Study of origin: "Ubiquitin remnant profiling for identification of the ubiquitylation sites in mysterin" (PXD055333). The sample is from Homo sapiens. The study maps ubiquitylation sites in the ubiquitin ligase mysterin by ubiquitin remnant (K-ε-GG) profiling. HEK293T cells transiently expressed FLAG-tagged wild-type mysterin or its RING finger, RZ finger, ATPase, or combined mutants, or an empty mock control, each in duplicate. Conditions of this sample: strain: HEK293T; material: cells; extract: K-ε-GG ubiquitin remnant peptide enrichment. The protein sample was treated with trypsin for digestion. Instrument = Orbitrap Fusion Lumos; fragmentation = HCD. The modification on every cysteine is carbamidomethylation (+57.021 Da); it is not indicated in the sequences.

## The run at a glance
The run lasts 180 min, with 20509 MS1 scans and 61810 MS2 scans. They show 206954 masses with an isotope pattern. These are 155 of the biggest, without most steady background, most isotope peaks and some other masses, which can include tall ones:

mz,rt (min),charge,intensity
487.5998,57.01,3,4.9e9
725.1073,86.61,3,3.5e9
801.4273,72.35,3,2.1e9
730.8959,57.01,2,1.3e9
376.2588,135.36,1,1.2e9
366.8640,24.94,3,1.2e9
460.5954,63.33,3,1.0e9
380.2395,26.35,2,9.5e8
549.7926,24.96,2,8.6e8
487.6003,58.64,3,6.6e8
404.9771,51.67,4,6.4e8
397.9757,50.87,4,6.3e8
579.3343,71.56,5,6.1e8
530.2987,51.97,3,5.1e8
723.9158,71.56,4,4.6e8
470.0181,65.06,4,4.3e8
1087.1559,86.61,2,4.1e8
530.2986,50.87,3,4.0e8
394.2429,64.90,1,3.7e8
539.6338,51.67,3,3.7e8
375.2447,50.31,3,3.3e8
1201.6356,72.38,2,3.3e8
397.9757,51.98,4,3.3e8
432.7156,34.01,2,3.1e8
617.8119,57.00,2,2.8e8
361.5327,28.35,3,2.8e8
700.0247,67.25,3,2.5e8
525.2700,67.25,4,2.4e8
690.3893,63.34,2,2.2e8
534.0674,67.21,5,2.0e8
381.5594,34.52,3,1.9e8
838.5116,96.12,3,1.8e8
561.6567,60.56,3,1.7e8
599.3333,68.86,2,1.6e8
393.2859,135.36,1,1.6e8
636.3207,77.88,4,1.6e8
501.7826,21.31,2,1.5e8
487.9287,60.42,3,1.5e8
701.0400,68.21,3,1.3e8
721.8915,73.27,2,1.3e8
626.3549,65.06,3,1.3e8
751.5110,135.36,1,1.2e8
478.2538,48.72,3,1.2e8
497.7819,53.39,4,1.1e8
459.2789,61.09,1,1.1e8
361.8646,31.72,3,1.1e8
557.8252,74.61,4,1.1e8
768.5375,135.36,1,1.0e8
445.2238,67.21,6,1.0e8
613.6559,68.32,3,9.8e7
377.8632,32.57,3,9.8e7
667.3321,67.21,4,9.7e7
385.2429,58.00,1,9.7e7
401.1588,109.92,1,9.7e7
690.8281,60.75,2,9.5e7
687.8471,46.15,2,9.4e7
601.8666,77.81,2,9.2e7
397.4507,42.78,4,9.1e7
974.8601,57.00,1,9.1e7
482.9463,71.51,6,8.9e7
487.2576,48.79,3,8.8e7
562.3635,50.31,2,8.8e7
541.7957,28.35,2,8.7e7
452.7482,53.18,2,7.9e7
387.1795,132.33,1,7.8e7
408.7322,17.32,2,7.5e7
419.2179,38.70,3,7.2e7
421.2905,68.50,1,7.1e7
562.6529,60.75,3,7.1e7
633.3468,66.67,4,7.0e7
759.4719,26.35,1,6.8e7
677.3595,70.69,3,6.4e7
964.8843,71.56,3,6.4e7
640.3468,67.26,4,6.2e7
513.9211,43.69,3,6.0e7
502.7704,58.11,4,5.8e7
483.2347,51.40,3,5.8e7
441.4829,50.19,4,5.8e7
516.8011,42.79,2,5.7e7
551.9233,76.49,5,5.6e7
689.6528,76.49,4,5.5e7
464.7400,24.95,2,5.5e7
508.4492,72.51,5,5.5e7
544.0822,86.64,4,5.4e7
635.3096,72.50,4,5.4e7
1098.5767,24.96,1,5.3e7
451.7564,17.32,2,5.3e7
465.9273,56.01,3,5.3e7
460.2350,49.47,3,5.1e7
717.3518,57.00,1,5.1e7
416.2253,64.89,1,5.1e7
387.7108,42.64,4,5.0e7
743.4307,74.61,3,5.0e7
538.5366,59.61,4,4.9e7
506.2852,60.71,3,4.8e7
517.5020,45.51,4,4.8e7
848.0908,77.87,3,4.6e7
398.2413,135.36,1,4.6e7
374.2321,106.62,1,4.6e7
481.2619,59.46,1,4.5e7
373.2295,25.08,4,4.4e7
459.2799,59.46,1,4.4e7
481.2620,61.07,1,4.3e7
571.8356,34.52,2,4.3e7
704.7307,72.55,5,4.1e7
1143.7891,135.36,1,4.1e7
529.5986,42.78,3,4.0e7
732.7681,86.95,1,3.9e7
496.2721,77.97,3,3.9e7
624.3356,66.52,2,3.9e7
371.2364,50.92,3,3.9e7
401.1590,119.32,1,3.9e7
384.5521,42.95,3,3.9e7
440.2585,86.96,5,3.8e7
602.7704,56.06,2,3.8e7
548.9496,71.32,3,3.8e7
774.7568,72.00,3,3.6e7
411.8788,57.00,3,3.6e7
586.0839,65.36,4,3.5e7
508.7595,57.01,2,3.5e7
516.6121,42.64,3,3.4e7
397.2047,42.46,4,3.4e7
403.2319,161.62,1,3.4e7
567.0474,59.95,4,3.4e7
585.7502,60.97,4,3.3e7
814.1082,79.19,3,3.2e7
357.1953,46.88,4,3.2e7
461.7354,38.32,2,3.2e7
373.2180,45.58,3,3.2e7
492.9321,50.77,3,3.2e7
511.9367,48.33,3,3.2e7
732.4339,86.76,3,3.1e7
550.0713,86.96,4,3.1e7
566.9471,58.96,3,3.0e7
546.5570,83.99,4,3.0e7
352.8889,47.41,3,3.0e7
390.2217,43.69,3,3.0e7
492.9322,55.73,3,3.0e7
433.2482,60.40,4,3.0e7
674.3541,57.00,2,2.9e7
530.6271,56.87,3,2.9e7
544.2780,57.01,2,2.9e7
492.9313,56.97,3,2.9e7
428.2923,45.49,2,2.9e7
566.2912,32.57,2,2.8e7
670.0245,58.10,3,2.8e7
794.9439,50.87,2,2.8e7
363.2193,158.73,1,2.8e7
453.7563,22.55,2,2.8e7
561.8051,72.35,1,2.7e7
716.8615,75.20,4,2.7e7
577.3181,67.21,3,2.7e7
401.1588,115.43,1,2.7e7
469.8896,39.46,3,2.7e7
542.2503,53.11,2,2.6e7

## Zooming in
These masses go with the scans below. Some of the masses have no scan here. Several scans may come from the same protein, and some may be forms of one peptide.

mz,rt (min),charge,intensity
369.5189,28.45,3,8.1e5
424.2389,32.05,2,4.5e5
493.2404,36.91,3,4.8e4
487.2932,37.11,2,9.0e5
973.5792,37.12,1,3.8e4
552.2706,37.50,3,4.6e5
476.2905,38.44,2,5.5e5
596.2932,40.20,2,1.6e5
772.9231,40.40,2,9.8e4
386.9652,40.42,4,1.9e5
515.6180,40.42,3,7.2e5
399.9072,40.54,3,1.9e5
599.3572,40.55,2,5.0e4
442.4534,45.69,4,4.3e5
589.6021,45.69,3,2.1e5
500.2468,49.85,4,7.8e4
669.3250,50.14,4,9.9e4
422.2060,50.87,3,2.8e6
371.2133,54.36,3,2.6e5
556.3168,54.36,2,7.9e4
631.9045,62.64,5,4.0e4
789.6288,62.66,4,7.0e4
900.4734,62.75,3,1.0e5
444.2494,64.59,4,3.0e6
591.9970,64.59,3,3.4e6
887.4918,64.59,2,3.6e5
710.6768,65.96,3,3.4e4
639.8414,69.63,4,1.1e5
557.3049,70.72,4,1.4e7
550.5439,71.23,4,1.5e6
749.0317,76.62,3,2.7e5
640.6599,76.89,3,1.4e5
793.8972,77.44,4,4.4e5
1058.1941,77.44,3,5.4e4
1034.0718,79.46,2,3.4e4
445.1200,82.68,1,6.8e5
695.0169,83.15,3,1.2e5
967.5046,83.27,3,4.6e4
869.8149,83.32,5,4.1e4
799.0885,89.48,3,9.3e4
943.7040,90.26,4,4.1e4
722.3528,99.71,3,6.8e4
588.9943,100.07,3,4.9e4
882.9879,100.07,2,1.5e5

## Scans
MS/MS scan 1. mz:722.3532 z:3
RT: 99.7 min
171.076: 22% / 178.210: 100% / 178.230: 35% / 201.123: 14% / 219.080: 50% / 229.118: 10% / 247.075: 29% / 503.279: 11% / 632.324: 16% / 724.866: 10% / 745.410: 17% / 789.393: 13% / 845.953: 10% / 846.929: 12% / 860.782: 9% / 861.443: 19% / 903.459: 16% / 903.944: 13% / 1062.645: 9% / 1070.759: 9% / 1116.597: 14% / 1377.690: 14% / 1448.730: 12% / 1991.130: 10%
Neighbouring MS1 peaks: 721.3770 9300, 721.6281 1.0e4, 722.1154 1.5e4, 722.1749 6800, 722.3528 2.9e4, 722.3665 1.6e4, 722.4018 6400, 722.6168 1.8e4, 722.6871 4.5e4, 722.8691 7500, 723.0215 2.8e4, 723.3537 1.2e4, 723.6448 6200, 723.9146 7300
What each peak is: a2 = 219.080, b2 = 247.075, y6 = 745.410, y5 = 632.324, y14++ = 903.459, int ID-CO = 201.123, y8 = 1116.597, y10 = 1377.690, y12++ = 789.393, y11 = 1448.730, y4 = 503.279, y11++ = 724.866, int ID = 229.118
Leading candidate: DMIDLEANFEK(+114.04)IENELK - near certain
Protein: V-type proton ATPase 116 kDa subunit a 1 (ATP6V0A1, Q93050)

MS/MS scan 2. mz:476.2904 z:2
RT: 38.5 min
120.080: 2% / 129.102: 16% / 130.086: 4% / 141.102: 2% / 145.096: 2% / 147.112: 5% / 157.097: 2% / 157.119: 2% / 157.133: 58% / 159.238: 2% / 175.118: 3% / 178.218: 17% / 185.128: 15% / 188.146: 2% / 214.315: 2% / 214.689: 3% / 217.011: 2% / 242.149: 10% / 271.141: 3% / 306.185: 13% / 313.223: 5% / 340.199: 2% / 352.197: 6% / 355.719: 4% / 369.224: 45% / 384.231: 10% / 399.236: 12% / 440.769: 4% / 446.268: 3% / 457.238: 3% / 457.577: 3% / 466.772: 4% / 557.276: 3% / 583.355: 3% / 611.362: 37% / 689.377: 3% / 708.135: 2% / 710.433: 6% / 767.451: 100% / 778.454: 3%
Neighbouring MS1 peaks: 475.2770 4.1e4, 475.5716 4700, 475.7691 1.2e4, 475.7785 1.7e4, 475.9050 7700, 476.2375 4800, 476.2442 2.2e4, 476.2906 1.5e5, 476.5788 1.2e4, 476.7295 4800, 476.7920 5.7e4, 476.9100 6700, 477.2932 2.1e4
What each peak is: y6 = 767.451, a2 = 157.133, y3 = 369.224, y4 = 611.362, int GV-CO = 129.102, b2 = 185.128, y4++ = 306.185, int GVK(+114.04) = 399.236, y6++ = 384.231, b3 = 242.149, y3-NH3 = 352.197, y5 = 710.433, y7++ = 440.769, y5++ = 355.719, b5 = 583.355, y1 = 175.118, int K(+114.04)P = 340.199, int GV = 157.097
Leading candidate: AIGVK(+114.04)PPR - near certain
Protein: Transitional endoplasmic reticulum ATPase (VCP, P55072)

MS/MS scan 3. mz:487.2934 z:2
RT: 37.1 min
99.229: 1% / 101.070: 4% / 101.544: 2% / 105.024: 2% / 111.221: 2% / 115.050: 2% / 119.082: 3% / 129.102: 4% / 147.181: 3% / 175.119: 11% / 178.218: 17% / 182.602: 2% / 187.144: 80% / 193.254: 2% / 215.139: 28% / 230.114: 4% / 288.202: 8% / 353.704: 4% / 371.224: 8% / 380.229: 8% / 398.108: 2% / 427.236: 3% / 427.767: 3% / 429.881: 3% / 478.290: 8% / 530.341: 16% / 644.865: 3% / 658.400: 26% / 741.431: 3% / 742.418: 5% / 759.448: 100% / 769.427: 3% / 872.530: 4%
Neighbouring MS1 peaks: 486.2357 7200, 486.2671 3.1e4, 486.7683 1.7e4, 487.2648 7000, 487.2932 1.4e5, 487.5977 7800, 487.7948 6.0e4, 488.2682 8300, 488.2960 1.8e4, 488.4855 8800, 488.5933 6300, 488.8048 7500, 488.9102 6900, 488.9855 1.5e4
What each peak is: y5 = 759.448, a2 = 187.144, b2 = 215.139, y4 = 658.400, y3 = 530.341, y1 = 175.119, y5++ = 380.229, y5-H2O++ = 371.224, parent-H2O++ = 478.290, y2 = 288.202, y5-NH3 = 742.418, int TQ = 230.114, y6 = 872.530, Q immonium = 101.070, y5-H2O = 741.431, y6-H2O++ = 427.767
Leading candidate: TLTQK(+114.04)LR - near certain
Protein: MKI67 FHA domain-interacting nucleolar phosphoprotein (NIFK, Q9BYG3)

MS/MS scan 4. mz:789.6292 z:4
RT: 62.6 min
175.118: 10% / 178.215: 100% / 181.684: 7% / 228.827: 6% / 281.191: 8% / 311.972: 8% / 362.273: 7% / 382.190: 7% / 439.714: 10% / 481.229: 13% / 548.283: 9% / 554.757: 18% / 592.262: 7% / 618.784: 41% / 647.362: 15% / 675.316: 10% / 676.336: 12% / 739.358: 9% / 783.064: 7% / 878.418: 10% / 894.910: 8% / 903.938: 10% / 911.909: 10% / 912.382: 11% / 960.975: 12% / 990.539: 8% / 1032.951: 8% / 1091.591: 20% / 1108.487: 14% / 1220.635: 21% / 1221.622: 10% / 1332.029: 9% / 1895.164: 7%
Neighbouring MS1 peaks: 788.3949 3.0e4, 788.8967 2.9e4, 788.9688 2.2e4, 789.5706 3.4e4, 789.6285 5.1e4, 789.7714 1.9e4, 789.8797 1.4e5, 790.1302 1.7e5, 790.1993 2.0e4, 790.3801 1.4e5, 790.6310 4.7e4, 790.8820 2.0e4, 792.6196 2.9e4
What each peak is: b11++ = 618.784, y9 = 1220.635, y8 = 1091.591, b10++ = 554.757, y5 = 647.362, b10 = 1108.487, b9-H2O++ = 481.229, b16++ = 911.909, b12++ = 675.316, b8++ = 439.714, y1 = 175.118, b8 = 878.418, y14++ = 903.938, b13++ = 739.358, y4 = 548.283, b18++ = 1032.951, y7 = 990.539, y14-H2O++ = 894.910, b7++ = 382.190
Leading candidate: RPVHGESDTEQLQDDDIETTK(+114.04)VEMLR - near certain
Protein: Nuclear pore complex protein Nup85 (NUP85, Q9BW27)

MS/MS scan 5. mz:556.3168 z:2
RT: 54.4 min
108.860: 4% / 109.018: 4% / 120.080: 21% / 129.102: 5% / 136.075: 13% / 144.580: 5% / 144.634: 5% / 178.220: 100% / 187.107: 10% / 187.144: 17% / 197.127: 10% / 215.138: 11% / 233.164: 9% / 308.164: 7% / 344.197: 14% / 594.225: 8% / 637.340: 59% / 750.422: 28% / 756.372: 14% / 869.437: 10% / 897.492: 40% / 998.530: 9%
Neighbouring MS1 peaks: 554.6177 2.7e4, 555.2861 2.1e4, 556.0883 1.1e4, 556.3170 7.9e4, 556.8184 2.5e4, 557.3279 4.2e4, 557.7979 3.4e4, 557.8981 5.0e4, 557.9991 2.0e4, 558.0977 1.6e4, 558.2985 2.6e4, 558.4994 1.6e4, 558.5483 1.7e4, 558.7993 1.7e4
What each peak is: y4 = 637.340, y6 = 897.492, y5 = 750.422, F immonium = 120.080, a2 = 187.144, b3-H2O = 344.197, Y immonium = 136.075, b2 = 215.138, b2-H2O = 197.127, y7 = 998.530
Leading candidate: LTFLGK(+114.04)YR - near certain
Protein: Nuclear pore complex protein Nup85 (NUP85, Q9BW27)

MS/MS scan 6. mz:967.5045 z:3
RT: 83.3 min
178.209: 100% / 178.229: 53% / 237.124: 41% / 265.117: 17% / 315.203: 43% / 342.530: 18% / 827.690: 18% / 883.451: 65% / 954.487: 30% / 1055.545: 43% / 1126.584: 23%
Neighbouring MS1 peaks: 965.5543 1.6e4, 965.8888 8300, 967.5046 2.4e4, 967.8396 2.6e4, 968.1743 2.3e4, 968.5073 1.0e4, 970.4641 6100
What each peak is: y8 = 883.451, y10 = 1055.545, y3 = 315.203, a2 = 237.124, y9 = 954.487, b2 = 265.117
Leading candidate: TYNASITLQQQLK(+114.04)ELTAPDENIPAK - toss-up
Protein: DNA topoisomerase 1 (TOP1, P11387), if the peptide is right

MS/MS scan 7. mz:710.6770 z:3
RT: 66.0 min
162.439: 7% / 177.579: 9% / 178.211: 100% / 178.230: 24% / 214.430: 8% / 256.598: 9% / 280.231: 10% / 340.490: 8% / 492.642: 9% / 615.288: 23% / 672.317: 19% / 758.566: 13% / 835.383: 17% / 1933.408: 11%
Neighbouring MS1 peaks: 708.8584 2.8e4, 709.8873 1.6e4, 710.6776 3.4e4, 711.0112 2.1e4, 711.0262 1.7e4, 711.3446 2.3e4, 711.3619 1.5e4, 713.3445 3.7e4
What each peak is: y6 = 615.288, y7 = 672.317, y8 = 835.383
Leading candidate: FGM(+15.99)TPSK(+114.04)GVLFYGPPGCGK - toss-up
Protein: Transitional endoplasmic reticulum ATPase (VCP, P55072), if the peptide is right

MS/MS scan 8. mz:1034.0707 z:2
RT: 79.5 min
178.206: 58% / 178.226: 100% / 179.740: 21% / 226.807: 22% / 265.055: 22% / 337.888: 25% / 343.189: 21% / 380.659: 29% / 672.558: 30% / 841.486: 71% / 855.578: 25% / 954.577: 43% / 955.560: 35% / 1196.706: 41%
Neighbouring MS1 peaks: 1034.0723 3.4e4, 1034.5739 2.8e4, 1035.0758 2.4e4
What each peak is: y8 = 841.486, y9 = 954.577, y10 = 1196.706
Leading candidate: LQDSQLWK(+114.04)LPGLQATVR - toss-up
Protein: Nuclear pore complex protein Nup205 (NUP205, Q92621), if the peptide is right

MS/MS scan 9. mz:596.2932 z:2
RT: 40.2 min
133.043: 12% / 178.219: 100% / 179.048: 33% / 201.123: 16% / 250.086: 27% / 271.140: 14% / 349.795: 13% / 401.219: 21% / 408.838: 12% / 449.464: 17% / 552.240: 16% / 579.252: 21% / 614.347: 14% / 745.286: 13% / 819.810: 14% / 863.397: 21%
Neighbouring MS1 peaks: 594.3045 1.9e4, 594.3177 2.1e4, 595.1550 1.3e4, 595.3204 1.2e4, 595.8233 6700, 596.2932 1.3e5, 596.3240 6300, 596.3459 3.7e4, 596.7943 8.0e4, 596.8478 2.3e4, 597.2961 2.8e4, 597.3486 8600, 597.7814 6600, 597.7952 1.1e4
What each peak is: y1 = 179.048, y2 = 250.086, y4 = 579.252, y7 = 863.397, b2 = 201.123, C(cam) immonium = 133.043
Leading candidate: ISQGNISK(+114.04)AC - near certain
Protein: Signal recognition particle subunit SRP72 (SRP72, O76094)

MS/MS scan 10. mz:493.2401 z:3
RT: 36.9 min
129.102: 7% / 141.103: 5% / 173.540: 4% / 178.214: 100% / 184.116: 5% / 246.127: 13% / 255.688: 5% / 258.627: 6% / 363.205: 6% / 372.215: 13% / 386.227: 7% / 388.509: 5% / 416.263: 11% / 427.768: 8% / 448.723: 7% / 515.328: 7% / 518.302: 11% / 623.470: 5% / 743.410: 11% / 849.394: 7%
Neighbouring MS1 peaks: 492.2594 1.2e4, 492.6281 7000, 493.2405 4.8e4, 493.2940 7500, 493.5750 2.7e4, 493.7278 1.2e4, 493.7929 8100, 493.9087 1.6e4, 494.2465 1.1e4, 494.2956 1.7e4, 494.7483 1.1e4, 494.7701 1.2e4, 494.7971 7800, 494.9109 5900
What each peak is: y5++ = 372.215, a2 = 246.127, y5 = 743.410, y3 = 518.302, y5-H2O++ = 363.205
Leading candidate: CLSSATDPQTK(+114.04)R - toss-up
Protein: Protein transport protein Sec31A (SEC31A, O94979), if the peptide is right

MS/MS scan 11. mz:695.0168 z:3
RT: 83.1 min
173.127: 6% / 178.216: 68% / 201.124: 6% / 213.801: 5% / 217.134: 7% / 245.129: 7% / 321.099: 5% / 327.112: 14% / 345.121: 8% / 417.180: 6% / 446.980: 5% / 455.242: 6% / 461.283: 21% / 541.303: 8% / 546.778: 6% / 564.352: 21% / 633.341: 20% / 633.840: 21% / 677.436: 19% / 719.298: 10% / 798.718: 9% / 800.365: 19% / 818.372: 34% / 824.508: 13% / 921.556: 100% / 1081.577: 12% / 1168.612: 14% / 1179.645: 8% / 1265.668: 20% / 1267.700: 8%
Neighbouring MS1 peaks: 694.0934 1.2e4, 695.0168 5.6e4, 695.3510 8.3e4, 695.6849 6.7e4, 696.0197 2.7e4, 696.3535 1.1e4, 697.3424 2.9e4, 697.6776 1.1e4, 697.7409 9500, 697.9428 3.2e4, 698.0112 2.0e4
What each peak is: y7 = 921.556, b6 = 818.372, y4 = 564.352, y7++ = 461.283, y10++ iso1 = 633.840, y10 = 1265.668, y10++ = 633.341, b6-H2O = 800.365, y5 = 677.436, y9 = 1168.612, int PSC-H2O = 327.112, y6 = 824.508, y8 = 1081.577, b5 = 719.298, y8++ = 541.303, int PSC = 345.121, int PF = 245.129, int PF-CO = 217.134
Leading candidate: EK(+114.04)SEMVPSCPFIYIIR - near certain
Protein: Nuclear pore complex protein Nup85 (NUP85, Q9BW27)

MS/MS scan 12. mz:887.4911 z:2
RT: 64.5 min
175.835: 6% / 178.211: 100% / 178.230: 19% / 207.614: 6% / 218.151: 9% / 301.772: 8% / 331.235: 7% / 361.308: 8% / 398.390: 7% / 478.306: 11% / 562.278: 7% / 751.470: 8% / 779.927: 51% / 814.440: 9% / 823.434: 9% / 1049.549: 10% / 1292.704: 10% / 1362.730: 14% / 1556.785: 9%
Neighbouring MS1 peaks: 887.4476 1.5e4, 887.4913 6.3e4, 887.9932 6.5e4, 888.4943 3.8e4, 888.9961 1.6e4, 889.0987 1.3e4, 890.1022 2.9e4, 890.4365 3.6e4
What each peak is: y13++ = 779.927, y11 = 1362.730, y4 = 478.306, y9 = 1049.549, y14++ = 823.434, b14++ = 814.440, y2 = 218.151, y3 = 331.235
Leading candidate: KSPVAK(+114.04)DVDLEFLAK - near certain
Protein: Transitional endoplasmic reticulum ATPase (VCP, P55072)

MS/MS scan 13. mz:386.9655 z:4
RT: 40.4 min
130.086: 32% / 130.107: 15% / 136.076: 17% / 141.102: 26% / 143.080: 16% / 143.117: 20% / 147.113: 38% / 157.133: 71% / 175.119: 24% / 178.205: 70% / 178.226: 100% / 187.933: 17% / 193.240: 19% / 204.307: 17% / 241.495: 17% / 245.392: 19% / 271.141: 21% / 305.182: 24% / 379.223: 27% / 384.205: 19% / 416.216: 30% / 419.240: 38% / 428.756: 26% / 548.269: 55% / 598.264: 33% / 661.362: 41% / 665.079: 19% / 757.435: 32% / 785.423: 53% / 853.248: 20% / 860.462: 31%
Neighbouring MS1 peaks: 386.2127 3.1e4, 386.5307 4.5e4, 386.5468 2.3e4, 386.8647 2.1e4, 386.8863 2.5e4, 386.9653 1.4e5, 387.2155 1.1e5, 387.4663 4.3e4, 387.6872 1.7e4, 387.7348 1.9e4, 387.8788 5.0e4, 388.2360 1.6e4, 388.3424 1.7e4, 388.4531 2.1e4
What each peak is: y5 = 548.269, b6 = 785.423, y1 = 147.113, y1-NH3 = 130.086, a6 = 757.435, y4-NH3 = 416.216, y3 = 305.182
Leading candidate: RLK(+114.04)DSAVLDQSAK - very likely
Protein: Rab11 family-interacting protein 5 (RAB11FIP5, Q9BXF6)

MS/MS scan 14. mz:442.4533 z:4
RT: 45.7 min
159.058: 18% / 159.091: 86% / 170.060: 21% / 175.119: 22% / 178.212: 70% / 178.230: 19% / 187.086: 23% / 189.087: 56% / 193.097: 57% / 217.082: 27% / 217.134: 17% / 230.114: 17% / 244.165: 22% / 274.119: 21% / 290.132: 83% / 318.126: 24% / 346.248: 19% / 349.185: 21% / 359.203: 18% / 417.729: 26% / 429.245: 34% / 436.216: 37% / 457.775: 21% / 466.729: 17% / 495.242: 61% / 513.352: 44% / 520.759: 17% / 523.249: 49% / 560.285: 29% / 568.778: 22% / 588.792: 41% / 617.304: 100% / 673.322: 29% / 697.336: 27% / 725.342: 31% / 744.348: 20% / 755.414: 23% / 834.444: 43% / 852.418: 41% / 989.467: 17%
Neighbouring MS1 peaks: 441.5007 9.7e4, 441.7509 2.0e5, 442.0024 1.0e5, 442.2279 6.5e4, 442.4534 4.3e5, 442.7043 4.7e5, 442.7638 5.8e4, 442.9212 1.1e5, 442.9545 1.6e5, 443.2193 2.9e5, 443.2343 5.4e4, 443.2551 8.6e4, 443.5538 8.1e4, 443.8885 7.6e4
What each peak is: y10++ = 617.304, W immonium = 159.091, a2 = 290.132, y8++ = 495.242, int SE-CO = 189.087, y5 = 523.249, y7 = 852.418, y4 = 436.216, y12++ = 725.342, int SE = 217.082, b2 = 318.126, y9++ = 568.778, y1 = 175.119, int WS = 274.119, y3 = 349.185
Leading candidate: MWSEPFHSK(+114.04)SSSSR - near certain
Protein: Signal peptide peptidase-like 3 (SPPL3, Q8TCT6)

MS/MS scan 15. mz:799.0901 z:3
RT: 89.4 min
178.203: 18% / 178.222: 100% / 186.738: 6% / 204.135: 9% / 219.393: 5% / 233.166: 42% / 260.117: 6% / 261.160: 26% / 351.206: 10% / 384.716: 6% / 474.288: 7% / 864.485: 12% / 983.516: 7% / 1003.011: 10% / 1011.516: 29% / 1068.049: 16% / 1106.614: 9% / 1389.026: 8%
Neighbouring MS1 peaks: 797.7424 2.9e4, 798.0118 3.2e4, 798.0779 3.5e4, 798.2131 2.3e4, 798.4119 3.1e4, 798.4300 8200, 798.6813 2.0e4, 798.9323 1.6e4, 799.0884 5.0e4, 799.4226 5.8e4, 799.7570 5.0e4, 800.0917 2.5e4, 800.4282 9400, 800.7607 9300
What each peak is: a2 = 233.166, y18++ = 1011.516, b2 = 261.160, y19++ = 1068.049, y8 = 864.485, y18-NH3++ = 1003.011, y3 = 351.206, y2 = 204.135, y9 = 1106.614
Leading candidate: LFIGGLNTETNEK(+114.04)ALETVFGK - very likely
Protein: RNA binding motif protein, X-linked-like-1 (RBMXL1, Q96E39)

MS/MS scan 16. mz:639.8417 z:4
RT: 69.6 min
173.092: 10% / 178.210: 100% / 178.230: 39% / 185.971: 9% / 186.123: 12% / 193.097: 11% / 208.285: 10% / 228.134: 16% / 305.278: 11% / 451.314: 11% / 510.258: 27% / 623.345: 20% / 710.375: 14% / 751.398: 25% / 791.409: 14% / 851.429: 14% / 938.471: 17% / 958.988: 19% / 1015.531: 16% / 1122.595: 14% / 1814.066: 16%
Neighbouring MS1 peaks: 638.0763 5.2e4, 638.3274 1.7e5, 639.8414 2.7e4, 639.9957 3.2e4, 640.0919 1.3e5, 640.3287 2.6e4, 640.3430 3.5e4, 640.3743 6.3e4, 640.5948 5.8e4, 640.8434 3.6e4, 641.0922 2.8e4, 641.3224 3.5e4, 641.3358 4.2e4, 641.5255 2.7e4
What each peak is: y4 = 510.258, y5 = 623.345, y16++ = 958.988, y8 = 938.471, y17++ = 1015.531, y6 = 710.375, y10 = 1122.595, a2 = 173.092
Leading candidate: EALNVINTHTK(+114.04)VLANNSLSFEK - very likely
Protein: Signal recognition particle subunit SRP72 (SRP72, O76094)

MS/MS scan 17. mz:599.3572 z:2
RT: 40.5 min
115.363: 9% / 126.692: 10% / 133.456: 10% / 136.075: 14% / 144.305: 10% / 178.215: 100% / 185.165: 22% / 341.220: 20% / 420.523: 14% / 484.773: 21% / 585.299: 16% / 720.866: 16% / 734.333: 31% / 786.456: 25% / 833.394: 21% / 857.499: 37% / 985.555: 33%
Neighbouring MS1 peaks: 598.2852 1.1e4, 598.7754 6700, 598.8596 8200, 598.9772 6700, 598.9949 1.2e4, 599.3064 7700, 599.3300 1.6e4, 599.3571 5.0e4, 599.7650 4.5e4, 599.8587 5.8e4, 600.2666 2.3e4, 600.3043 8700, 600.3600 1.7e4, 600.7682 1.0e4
What each peak is: y7 = 857.499, y8 = 985.555, y6 = 786.456, a2 = 185.165, y8-NH3++ = 484.773, b3 = 341.220
Leading candidate: VLQAAAK(+114.04)NIR - very likely
Protein: V-type proton ATPase 116 kDa subunit a 1 (ATP6V0A1, Q93050)

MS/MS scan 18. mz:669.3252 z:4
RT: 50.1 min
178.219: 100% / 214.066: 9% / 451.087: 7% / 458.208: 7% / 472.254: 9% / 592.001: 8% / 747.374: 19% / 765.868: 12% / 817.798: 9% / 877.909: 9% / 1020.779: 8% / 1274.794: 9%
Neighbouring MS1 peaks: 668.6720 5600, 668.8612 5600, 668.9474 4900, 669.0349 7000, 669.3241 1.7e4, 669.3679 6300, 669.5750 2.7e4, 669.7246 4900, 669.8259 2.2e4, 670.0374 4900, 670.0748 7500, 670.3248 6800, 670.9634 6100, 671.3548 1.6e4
What each peak is: y5 = 747.374, b14++ = 765.868, y7++ = 472.254
Leading candidate: SSHAVCNAQHDLPLSNPVQK(+114.04)DSR - toss-up
Protein: G kinase-anchoring protein 1 (GKAP1, Q5VSY0), if the peptide is right

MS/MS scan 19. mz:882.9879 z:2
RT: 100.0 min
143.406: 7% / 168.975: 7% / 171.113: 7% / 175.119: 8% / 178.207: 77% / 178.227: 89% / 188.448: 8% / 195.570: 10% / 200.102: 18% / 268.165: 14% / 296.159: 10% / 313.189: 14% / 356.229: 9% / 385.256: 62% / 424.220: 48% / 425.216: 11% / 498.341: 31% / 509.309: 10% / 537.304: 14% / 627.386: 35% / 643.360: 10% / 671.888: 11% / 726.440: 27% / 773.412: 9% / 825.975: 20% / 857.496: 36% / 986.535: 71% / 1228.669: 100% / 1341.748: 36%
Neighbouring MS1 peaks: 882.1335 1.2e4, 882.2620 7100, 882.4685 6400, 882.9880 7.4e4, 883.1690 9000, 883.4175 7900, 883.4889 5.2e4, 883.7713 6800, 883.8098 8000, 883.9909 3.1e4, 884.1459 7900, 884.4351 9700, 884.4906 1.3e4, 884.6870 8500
What each peak is: y9 = 1228.669, y8 = 986.535, y3 = 385.256, b4 = 424.220, y10 = 1341.748, y7 = 857.496, y5 = 627.386, y4 = 498.341, y6 = 726.440, int AQ = 200.102, b5 = 537.304, a3 = 268.165, int LAQ = 313.189, b3 = 296.159, a5 = 509.309, int IK(+114.04) = 356.229, y1 = 175.119
Leading candidate: (-17.03)-QLAQIK(+114.04)EMVELPLR - near certain
Protein: Transitional endoplasmic reticulum ATPase (VCP, P55072)

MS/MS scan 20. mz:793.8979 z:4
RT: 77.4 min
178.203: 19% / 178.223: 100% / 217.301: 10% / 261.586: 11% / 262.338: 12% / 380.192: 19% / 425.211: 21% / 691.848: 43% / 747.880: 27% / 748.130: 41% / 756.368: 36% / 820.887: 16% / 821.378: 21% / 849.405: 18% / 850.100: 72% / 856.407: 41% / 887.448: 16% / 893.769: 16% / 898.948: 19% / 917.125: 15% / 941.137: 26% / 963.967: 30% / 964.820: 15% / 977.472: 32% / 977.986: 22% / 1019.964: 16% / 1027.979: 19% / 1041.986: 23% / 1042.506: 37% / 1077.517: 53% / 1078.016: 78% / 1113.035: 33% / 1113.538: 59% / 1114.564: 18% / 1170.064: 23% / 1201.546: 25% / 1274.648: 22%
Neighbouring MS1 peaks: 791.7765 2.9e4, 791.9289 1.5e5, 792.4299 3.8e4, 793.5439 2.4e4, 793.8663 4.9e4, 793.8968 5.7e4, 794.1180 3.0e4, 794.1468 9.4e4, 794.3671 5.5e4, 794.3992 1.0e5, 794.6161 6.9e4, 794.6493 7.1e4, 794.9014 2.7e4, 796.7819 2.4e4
What each peak is: y18++ iso1 = 1078.016, y22+++ = 850.100, y19++ iso1 = 1113.538, y18++ = 1077.517, y12++ = 691.848, y15++ = 856.407, y13++ = 756.368, y19++ = 1113.035, y16++ = 977.472, y17++ = 1041.986, y22++ = 1274.648, b6 = 425.211, b18-NH3++ = 887.448, y14++ = 820.887
Leading candidate: AGGPAAAEPLLAAEK(+114.04)AEEPGDRPAEEWLGR - very likely
Protein: Vesicle transport protein SFT2C (SFT2D3, Q587I9)

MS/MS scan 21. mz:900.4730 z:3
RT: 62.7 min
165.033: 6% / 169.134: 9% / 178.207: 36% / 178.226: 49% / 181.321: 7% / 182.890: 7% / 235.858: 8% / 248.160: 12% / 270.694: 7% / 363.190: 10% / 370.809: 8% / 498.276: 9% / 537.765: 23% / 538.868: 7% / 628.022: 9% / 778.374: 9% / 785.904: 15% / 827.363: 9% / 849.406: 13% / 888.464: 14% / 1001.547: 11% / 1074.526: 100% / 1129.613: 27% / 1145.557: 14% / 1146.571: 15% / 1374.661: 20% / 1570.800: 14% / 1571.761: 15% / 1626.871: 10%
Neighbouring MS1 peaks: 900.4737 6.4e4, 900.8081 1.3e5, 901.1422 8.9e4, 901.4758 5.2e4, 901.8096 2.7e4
What each peak is: y10 = 1074.526, b10 = 1129.613, y10++ = 537.765, y13 = 1374.661, y15++ = 785.904, y15 = 1570.800, b8 = 888.464, y11 = 1145.557, y8 = 849.406, y2 = 248.160, b9 = 1001.547, y3 = 363.190, y7 = 778.374
Leading candidate: LK(+114.04)TVTSGSIQPVTQAPQAGQMVDTK - very likely
Protein: Rab11 family-interacting protein 5 (RAB11FIP5, Q9BXF6)

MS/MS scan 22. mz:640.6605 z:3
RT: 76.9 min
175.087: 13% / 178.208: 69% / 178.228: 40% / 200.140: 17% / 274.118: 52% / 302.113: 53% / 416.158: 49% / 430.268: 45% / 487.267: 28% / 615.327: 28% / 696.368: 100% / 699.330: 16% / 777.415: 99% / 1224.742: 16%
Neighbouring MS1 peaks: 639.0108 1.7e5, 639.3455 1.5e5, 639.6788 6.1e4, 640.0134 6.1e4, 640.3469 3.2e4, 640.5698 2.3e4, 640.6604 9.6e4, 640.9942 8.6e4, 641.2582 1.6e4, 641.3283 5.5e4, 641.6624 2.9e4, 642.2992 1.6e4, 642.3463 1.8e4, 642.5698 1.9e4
What each peak is: y11++ = 696.368, y7 = 777.415, b2 = 302.113, a2 = 274.118, b3 = 416.158, y4 = 430.268, int PFK(+114.04) = 487.267, int PFK(+114.04)Q = 615.327
Leading candidate: DWNIPFK(+114.04)QPSYPSVK - very likely
Protein: MKI67 FHA domain-interacting nucleolar phosphoprotein (NIFK, Q9BYG3)

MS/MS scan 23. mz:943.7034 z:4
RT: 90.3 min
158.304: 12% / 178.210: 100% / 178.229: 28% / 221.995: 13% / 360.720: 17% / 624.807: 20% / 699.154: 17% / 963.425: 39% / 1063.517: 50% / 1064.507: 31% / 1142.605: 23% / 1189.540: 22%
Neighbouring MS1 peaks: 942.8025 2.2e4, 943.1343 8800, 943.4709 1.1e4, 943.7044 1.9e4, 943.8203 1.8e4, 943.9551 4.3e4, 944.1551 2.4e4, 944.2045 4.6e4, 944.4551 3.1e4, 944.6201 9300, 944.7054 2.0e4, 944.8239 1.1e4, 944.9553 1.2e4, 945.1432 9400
What each peak is: y9 = 1063.517, b8 = 963.425, b10 = 1189.540
Leading candidate: YLYHGNTNPELAFESAK(+114.04)ILCCISCNSNIQIK - toss-up
Protein: Nuclear pore complex protein Nup205 (NUP205, Q92621), if the peptide is right

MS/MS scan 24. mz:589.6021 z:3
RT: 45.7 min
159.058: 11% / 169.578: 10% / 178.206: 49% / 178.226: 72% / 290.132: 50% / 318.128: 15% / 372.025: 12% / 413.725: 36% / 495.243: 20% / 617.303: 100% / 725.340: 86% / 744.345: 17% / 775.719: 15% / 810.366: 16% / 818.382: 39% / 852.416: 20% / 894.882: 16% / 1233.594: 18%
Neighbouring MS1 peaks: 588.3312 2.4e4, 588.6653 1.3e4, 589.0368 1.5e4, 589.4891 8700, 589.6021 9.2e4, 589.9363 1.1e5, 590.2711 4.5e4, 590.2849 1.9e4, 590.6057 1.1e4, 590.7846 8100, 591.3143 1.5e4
Same neutral mass as scan 14, at another charge and at about the same time. Recurring here: scan 14's b2, y7, y8++, y10++ and y12++.
What each peak is: y10++ = 617.303, y12++ = 725.340, a2 = 290.132, y13++ = 818.382, y7 = 852.416, y8++ = 495.243, y10 = 1233.594, b2 = 318.128
Leading candidate: MWSEPFHSK(+114.04)SSSSR - very likely
Protein: Signal peptide peptidase-like 3 (SPPL3, Q8TCT6)

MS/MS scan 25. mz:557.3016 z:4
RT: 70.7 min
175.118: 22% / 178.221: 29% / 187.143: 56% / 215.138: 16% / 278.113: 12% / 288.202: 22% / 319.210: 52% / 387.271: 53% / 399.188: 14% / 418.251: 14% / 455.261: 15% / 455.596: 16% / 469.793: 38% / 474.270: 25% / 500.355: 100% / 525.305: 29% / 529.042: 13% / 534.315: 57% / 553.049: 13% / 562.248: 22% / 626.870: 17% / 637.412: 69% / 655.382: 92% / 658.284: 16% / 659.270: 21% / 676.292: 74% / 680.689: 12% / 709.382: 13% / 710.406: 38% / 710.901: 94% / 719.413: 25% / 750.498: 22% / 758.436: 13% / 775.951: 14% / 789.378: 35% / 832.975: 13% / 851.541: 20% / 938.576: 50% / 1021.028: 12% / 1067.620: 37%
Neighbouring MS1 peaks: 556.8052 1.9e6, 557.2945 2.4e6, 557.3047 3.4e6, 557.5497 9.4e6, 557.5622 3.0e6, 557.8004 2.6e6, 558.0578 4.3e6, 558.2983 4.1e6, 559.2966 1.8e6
What each peak is: -
Leading candidate: no confident match

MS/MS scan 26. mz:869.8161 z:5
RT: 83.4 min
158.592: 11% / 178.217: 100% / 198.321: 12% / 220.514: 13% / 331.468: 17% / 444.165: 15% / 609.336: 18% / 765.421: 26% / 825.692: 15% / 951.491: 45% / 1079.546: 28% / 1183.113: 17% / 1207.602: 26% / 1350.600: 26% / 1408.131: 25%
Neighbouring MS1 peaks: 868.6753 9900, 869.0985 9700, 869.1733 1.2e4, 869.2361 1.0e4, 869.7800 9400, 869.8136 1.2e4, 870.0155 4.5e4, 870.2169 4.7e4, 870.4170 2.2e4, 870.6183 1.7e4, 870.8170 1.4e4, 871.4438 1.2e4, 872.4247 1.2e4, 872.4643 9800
What each peak is: y9 = 951.491, y10 = 1079.546, b24++ = 1350.600, y7 = 765.421, y11 = 1207.602, y5 = 609.336
Leading candidate: GTHSK(+114.04)LETMQTAESESAMESHSLLNPNLQQGEGVLSSFR - toss-up
Protein: Ankyrin repeat domain-containing protein 46 (ANKRD46, Q86W74), if the peptide is right

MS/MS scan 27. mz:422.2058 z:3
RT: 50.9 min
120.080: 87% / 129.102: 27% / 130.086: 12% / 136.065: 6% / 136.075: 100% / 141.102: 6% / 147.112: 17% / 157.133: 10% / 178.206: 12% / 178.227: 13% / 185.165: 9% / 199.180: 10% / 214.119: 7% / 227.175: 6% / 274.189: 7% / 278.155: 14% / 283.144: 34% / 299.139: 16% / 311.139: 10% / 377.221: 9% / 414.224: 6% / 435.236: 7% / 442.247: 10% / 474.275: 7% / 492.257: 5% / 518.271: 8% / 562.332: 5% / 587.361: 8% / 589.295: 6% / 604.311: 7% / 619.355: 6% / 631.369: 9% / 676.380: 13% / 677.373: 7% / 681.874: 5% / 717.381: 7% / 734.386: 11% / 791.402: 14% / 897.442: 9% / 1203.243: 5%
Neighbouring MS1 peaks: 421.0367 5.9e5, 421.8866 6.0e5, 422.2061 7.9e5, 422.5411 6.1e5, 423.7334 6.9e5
What each peak is: Y immonium = 136.075, F immonium = 120.080, a2 = 283.144, y1-H2O = 129.102, y1 = 147.112, y6 = 791.402, y2 = 278.155, y5 = 676.380, y1-NH3 = 130.086, b2 = 311.139, y3 = 377.221, y4 = 619.355
Leading candidate: FYYDGK(+114.04)VMK - near certain
Protein: DNA topoisomerase 1 (TOP1, P11387)

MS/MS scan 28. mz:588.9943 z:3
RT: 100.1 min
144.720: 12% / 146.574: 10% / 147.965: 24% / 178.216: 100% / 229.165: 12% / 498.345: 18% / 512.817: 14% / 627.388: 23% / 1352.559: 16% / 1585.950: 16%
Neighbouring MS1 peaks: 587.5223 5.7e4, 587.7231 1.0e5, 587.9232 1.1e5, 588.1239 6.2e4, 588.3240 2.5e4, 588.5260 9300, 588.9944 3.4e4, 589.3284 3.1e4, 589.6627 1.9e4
What each peak is: y5 = 627.388, y4 = 498.345
Leading candidate: (-17.03)-QLAQIK(+114.04)EMVELPLR - toss-up
Protein: Transitional endoplasmic reticulum ATPase (VCP, P55072), if the peptide is right

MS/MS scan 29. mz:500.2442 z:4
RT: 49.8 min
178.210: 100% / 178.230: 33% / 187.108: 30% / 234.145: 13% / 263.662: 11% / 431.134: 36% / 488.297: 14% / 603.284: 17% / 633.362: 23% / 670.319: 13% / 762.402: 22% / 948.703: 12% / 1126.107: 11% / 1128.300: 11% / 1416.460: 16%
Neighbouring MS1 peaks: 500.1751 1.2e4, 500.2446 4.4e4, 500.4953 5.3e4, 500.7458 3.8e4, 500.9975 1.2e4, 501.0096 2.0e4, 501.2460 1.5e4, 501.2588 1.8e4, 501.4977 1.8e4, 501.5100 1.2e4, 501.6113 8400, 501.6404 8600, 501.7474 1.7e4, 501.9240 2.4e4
What each peak is: y6 = 633.362, y7 = 762.402, y11++ = 603.284, y2 = 234.145
Leading candidate: QFK(+114.04)FQDDNVEGDKVSK - very likely
Protein: Nuclear pore complex protein Nup205 (NUP205, Q92621)

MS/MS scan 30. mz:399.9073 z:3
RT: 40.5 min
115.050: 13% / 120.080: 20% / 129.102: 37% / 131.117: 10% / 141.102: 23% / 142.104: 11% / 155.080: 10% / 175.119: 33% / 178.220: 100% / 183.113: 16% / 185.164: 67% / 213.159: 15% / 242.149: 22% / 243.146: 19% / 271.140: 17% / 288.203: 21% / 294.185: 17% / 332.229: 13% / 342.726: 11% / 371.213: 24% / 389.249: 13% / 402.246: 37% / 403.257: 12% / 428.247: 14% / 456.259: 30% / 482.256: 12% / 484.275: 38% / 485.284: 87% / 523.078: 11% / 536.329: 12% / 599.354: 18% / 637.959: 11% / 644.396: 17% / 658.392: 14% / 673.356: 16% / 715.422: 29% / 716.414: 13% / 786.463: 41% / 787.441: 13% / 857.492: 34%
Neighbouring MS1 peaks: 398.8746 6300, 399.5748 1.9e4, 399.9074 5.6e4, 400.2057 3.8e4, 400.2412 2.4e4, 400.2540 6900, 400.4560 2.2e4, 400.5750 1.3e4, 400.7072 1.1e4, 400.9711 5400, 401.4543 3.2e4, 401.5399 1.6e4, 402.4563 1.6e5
What each peak is: a2 = 185.164, y6 = 786.463, y3 = 402.246, y7 = 857.492, y1 = 175.119, int AAAK(+114.04) = 456.259, y5 = 715.422, y2 = 288.203, parent++ = 599.354, y4 = 644.396, int QAA = 271.140, b2 = 213.159, b6-H2O = 536.329
Leading candidate: VLQAAAK(+114.04)NIR - near certain
Protein: V-type proton ATPase 116 kDa subunit a 1 (ATP6V0A1, Q93050)

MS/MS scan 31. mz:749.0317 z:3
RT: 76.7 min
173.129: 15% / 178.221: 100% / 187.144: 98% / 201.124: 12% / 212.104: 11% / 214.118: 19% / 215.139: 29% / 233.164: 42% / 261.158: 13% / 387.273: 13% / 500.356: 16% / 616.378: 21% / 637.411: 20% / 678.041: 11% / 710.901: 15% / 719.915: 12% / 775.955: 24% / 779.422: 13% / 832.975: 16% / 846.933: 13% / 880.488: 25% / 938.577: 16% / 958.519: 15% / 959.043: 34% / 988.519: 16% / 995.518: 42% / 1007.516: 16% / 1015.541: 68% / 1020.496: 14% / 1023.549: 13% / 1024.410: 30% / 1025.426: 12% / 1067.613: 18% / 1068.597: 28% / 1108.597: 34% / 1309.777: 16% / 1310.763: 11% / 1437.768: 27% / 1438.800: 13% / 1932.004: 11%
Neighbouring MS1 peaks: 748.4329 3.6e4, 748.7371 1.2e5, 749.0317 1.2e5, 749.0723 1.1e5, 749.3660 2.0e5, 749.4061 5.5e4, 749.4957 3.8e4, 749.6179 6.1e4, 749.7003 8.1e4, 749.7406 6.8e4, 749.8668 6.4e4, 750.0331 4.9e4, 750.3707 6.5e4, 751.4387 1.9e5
What each peak is: y7 = 995.518, a2 = 233.164, y8 = 1108.597, b9 = 1024.410, y11 = 1437.768, y6 = 880.488, y4 = 616.378, b2 = 261.158
Leading candidate: FIGDQSCTDILDTYNK(+114.04)IK - very likely
Protein: Bromodomain and WD repeat-containing protein 3 (BRWD3, Q6RI45)

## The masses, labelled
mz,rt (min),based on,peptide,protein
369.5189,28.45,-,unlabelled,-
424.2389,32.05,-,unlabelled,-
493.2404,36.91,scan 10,CLSSATDPQTK(+114.04)R (uncertain),"SEC31A, if the peptide is right"
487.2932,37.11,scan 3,TLTQK(+114.04)LR,NIFK
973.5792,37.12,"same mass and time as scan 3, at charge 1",TLTQK(+114.04)LR,NIFK
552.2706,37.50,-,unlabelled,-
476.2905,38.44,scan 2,AIGVK(+114.04)PPR,VCP
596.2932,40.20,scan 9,ISQGNISK(+114.04)AC,SRP72
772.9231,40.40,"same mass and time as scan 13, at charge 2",RLK(+114.04)DSAVLDQSAK,RAB11FIP5
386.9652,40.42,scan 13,RLK(+114.04)DSAVLDQSAK,RAB11FIP5
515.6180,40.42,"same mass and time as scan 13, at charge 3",RLK(+114.04)DSAVLDQSAK,RAB11FIP5
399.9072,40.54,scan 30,VLQAAAK(+114.04)NIR,ATP6V0A1
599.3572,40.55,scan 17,VLQAAAK(+114.04)NIR,ATP6V0A1
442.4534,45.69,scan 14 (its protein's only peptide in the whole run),MWSEPFHSK(+114.04)SSSSR,SPPL3 (rests on one peptide)
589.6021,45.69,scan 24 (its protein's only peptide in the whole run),MWSEPFHSK(+114.04)SSSSR,SPPL3 (rests on one peptide)
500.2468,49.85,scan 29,QFK(+114.04)FQDDNVEGDKVSK,NUP205
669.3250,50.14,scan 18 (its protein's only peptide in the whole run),SSHAVCNAQHDLPLSNPVQK(+114.04)DSR (uncertain),"GKAP1, if the peptide is right (rests on one peptide)"
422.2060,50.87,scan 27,FYYDGK(+114.04)VMK,TOP1
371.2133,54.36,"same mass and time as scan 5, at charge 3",LTFLGK(+114.04)YR,NUP85
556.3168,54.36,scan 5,LTFLGK(+114.04)YR,NUP85
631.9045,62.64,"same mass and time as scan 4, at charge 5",RPVHGESDTEQLQDDDIETTK(+114.04)VEMLR,NUP85
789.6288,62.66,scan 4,RPVHGESDTEQLQDDDIETTK(+114.04)VEMLR,NUP85
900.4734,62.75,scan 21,LK(+114.04)TVTSGSIQPVTQAPQAGQMVDTK,RAB11FIP5
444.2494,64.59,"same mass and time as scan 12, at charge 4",KSPVAK(+114.04)DVDLEFLAK,VCP
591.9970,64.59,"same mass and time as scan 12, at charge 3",KSPVAK(+114.04)DVDLEFLAK,VCP
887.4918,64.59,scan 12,KSPVAK(+114.04)DVDLEFLAK,VCP
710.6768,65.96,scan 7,FGM(+15.99)TPSK(+114.04)GVLFYGPPGCGK (uncertain),"VCP, if the peptide is right"
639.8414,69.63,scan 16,EALNVINTHTK(+114.04)VLANNSLSFEK,SRP72
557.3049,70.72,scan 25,unlabelled,-
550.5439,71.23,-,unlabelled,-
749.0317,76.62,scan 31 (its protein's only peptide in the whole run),FIGDQSCTDILDTYNK(+114.04)IK,BRWD3 (rests on one peptide)
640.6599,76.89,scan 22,DWNIPFK(+114.04)QPSYPSVK,NIFK
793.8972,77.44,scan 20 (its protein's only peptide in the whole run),AGGPAAAEPLLAAEK(+114.04)AEEPGDRPAEEWLGR,SFT2D3 (rests on one peptide)
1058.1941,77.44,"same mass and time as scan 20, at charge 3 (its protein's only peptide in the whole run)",AGGPAAAEPLLAAEK(+114.04)AEEPGDRPAEEWLGR,SFT2D3 (rests on one peptide)
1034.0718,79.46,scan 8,LQDSQLWK(+114.04)LPGLQATVR (uncertain),"NUP205, if the peptide is right"
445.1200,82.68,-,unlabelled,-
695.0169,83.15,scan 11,EK(+114.04)SEMVPSCPFIYIIR,NUP85
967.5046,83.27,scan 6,TYNASITLQQQLK(+114.04)ELTAPDENIPAK (uncertain),"TOP1, if the peptide is right"
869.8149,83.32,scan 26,GTHSK(+114.04)LETMQTAESESAMESHSLLNPNLQQGEGVLSSFR (uncertain),"ANKRD46, if the peptide is right"
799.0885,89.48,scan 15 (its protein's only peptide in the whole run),LFIGGLNTETNEK(+114.04)ALETVFGK,RBMXL1 (rests on one peptide)
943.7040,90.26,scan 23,YLYHGNTNPELAFESAK(+114.04)ILCCISCNSNIQIK (uncertain),"NUP205, if the peptide is right"
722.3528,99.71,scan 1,DMIDLEANFEK(+114.04)IENELK,ATP6V0A1
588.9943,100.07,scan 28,(-17.03)-QLAQIK(+114.04)EMVELPLR (uncertain),"VCP, if the peptide is right"
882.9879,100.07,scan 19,(-17.03)-QLAQIK(+114.04)EMVELPLR,VCP

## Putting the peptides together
- Scans 1, 17 and 30: 2 peptides of V-type proton ATPase 116 kDa subunit a 1 (ATP6V0A1, Q93050). These scans cover residues 93-109 and 282-291 of its 837 residues.
- Scans 2, 12 and 19: 3 peptides of Transitional endoplasmic reticulum ATPase (VCP, P55072). These scans cover residues 212-225, 232-239 and 663-677 of its 806 residues. Scans 7 and 28 may belong here too.
- Scans 3 and 22: 2 peptides of MKI67 FHA domain-interacting nucleolar phosphoprotein (NIFK, Q9BYG3). These scans cover residues 133-147 and 154-160 of its 293 residues.
- Scans 4, 5 and 11: 3 peptides of Nuclear pore complex protein Nup85 (NUP85, Q9BW27). These scans cover residues 43-58, 535-542 and 611-636 of its 656 residues.
- Scans 9 and 16: 2 peptides of Signal recognition particle subunit SRP72 (SRP72, O76094). These scans cover residues 63-84 and 384-393 of its 671 residues.
- Scans 13 and 21: 2 peptides of Rab11 family-interacting protein 5 (RAB11FIP5, Q9BXF6). These scans cover residues 559-596 of its 653 residues.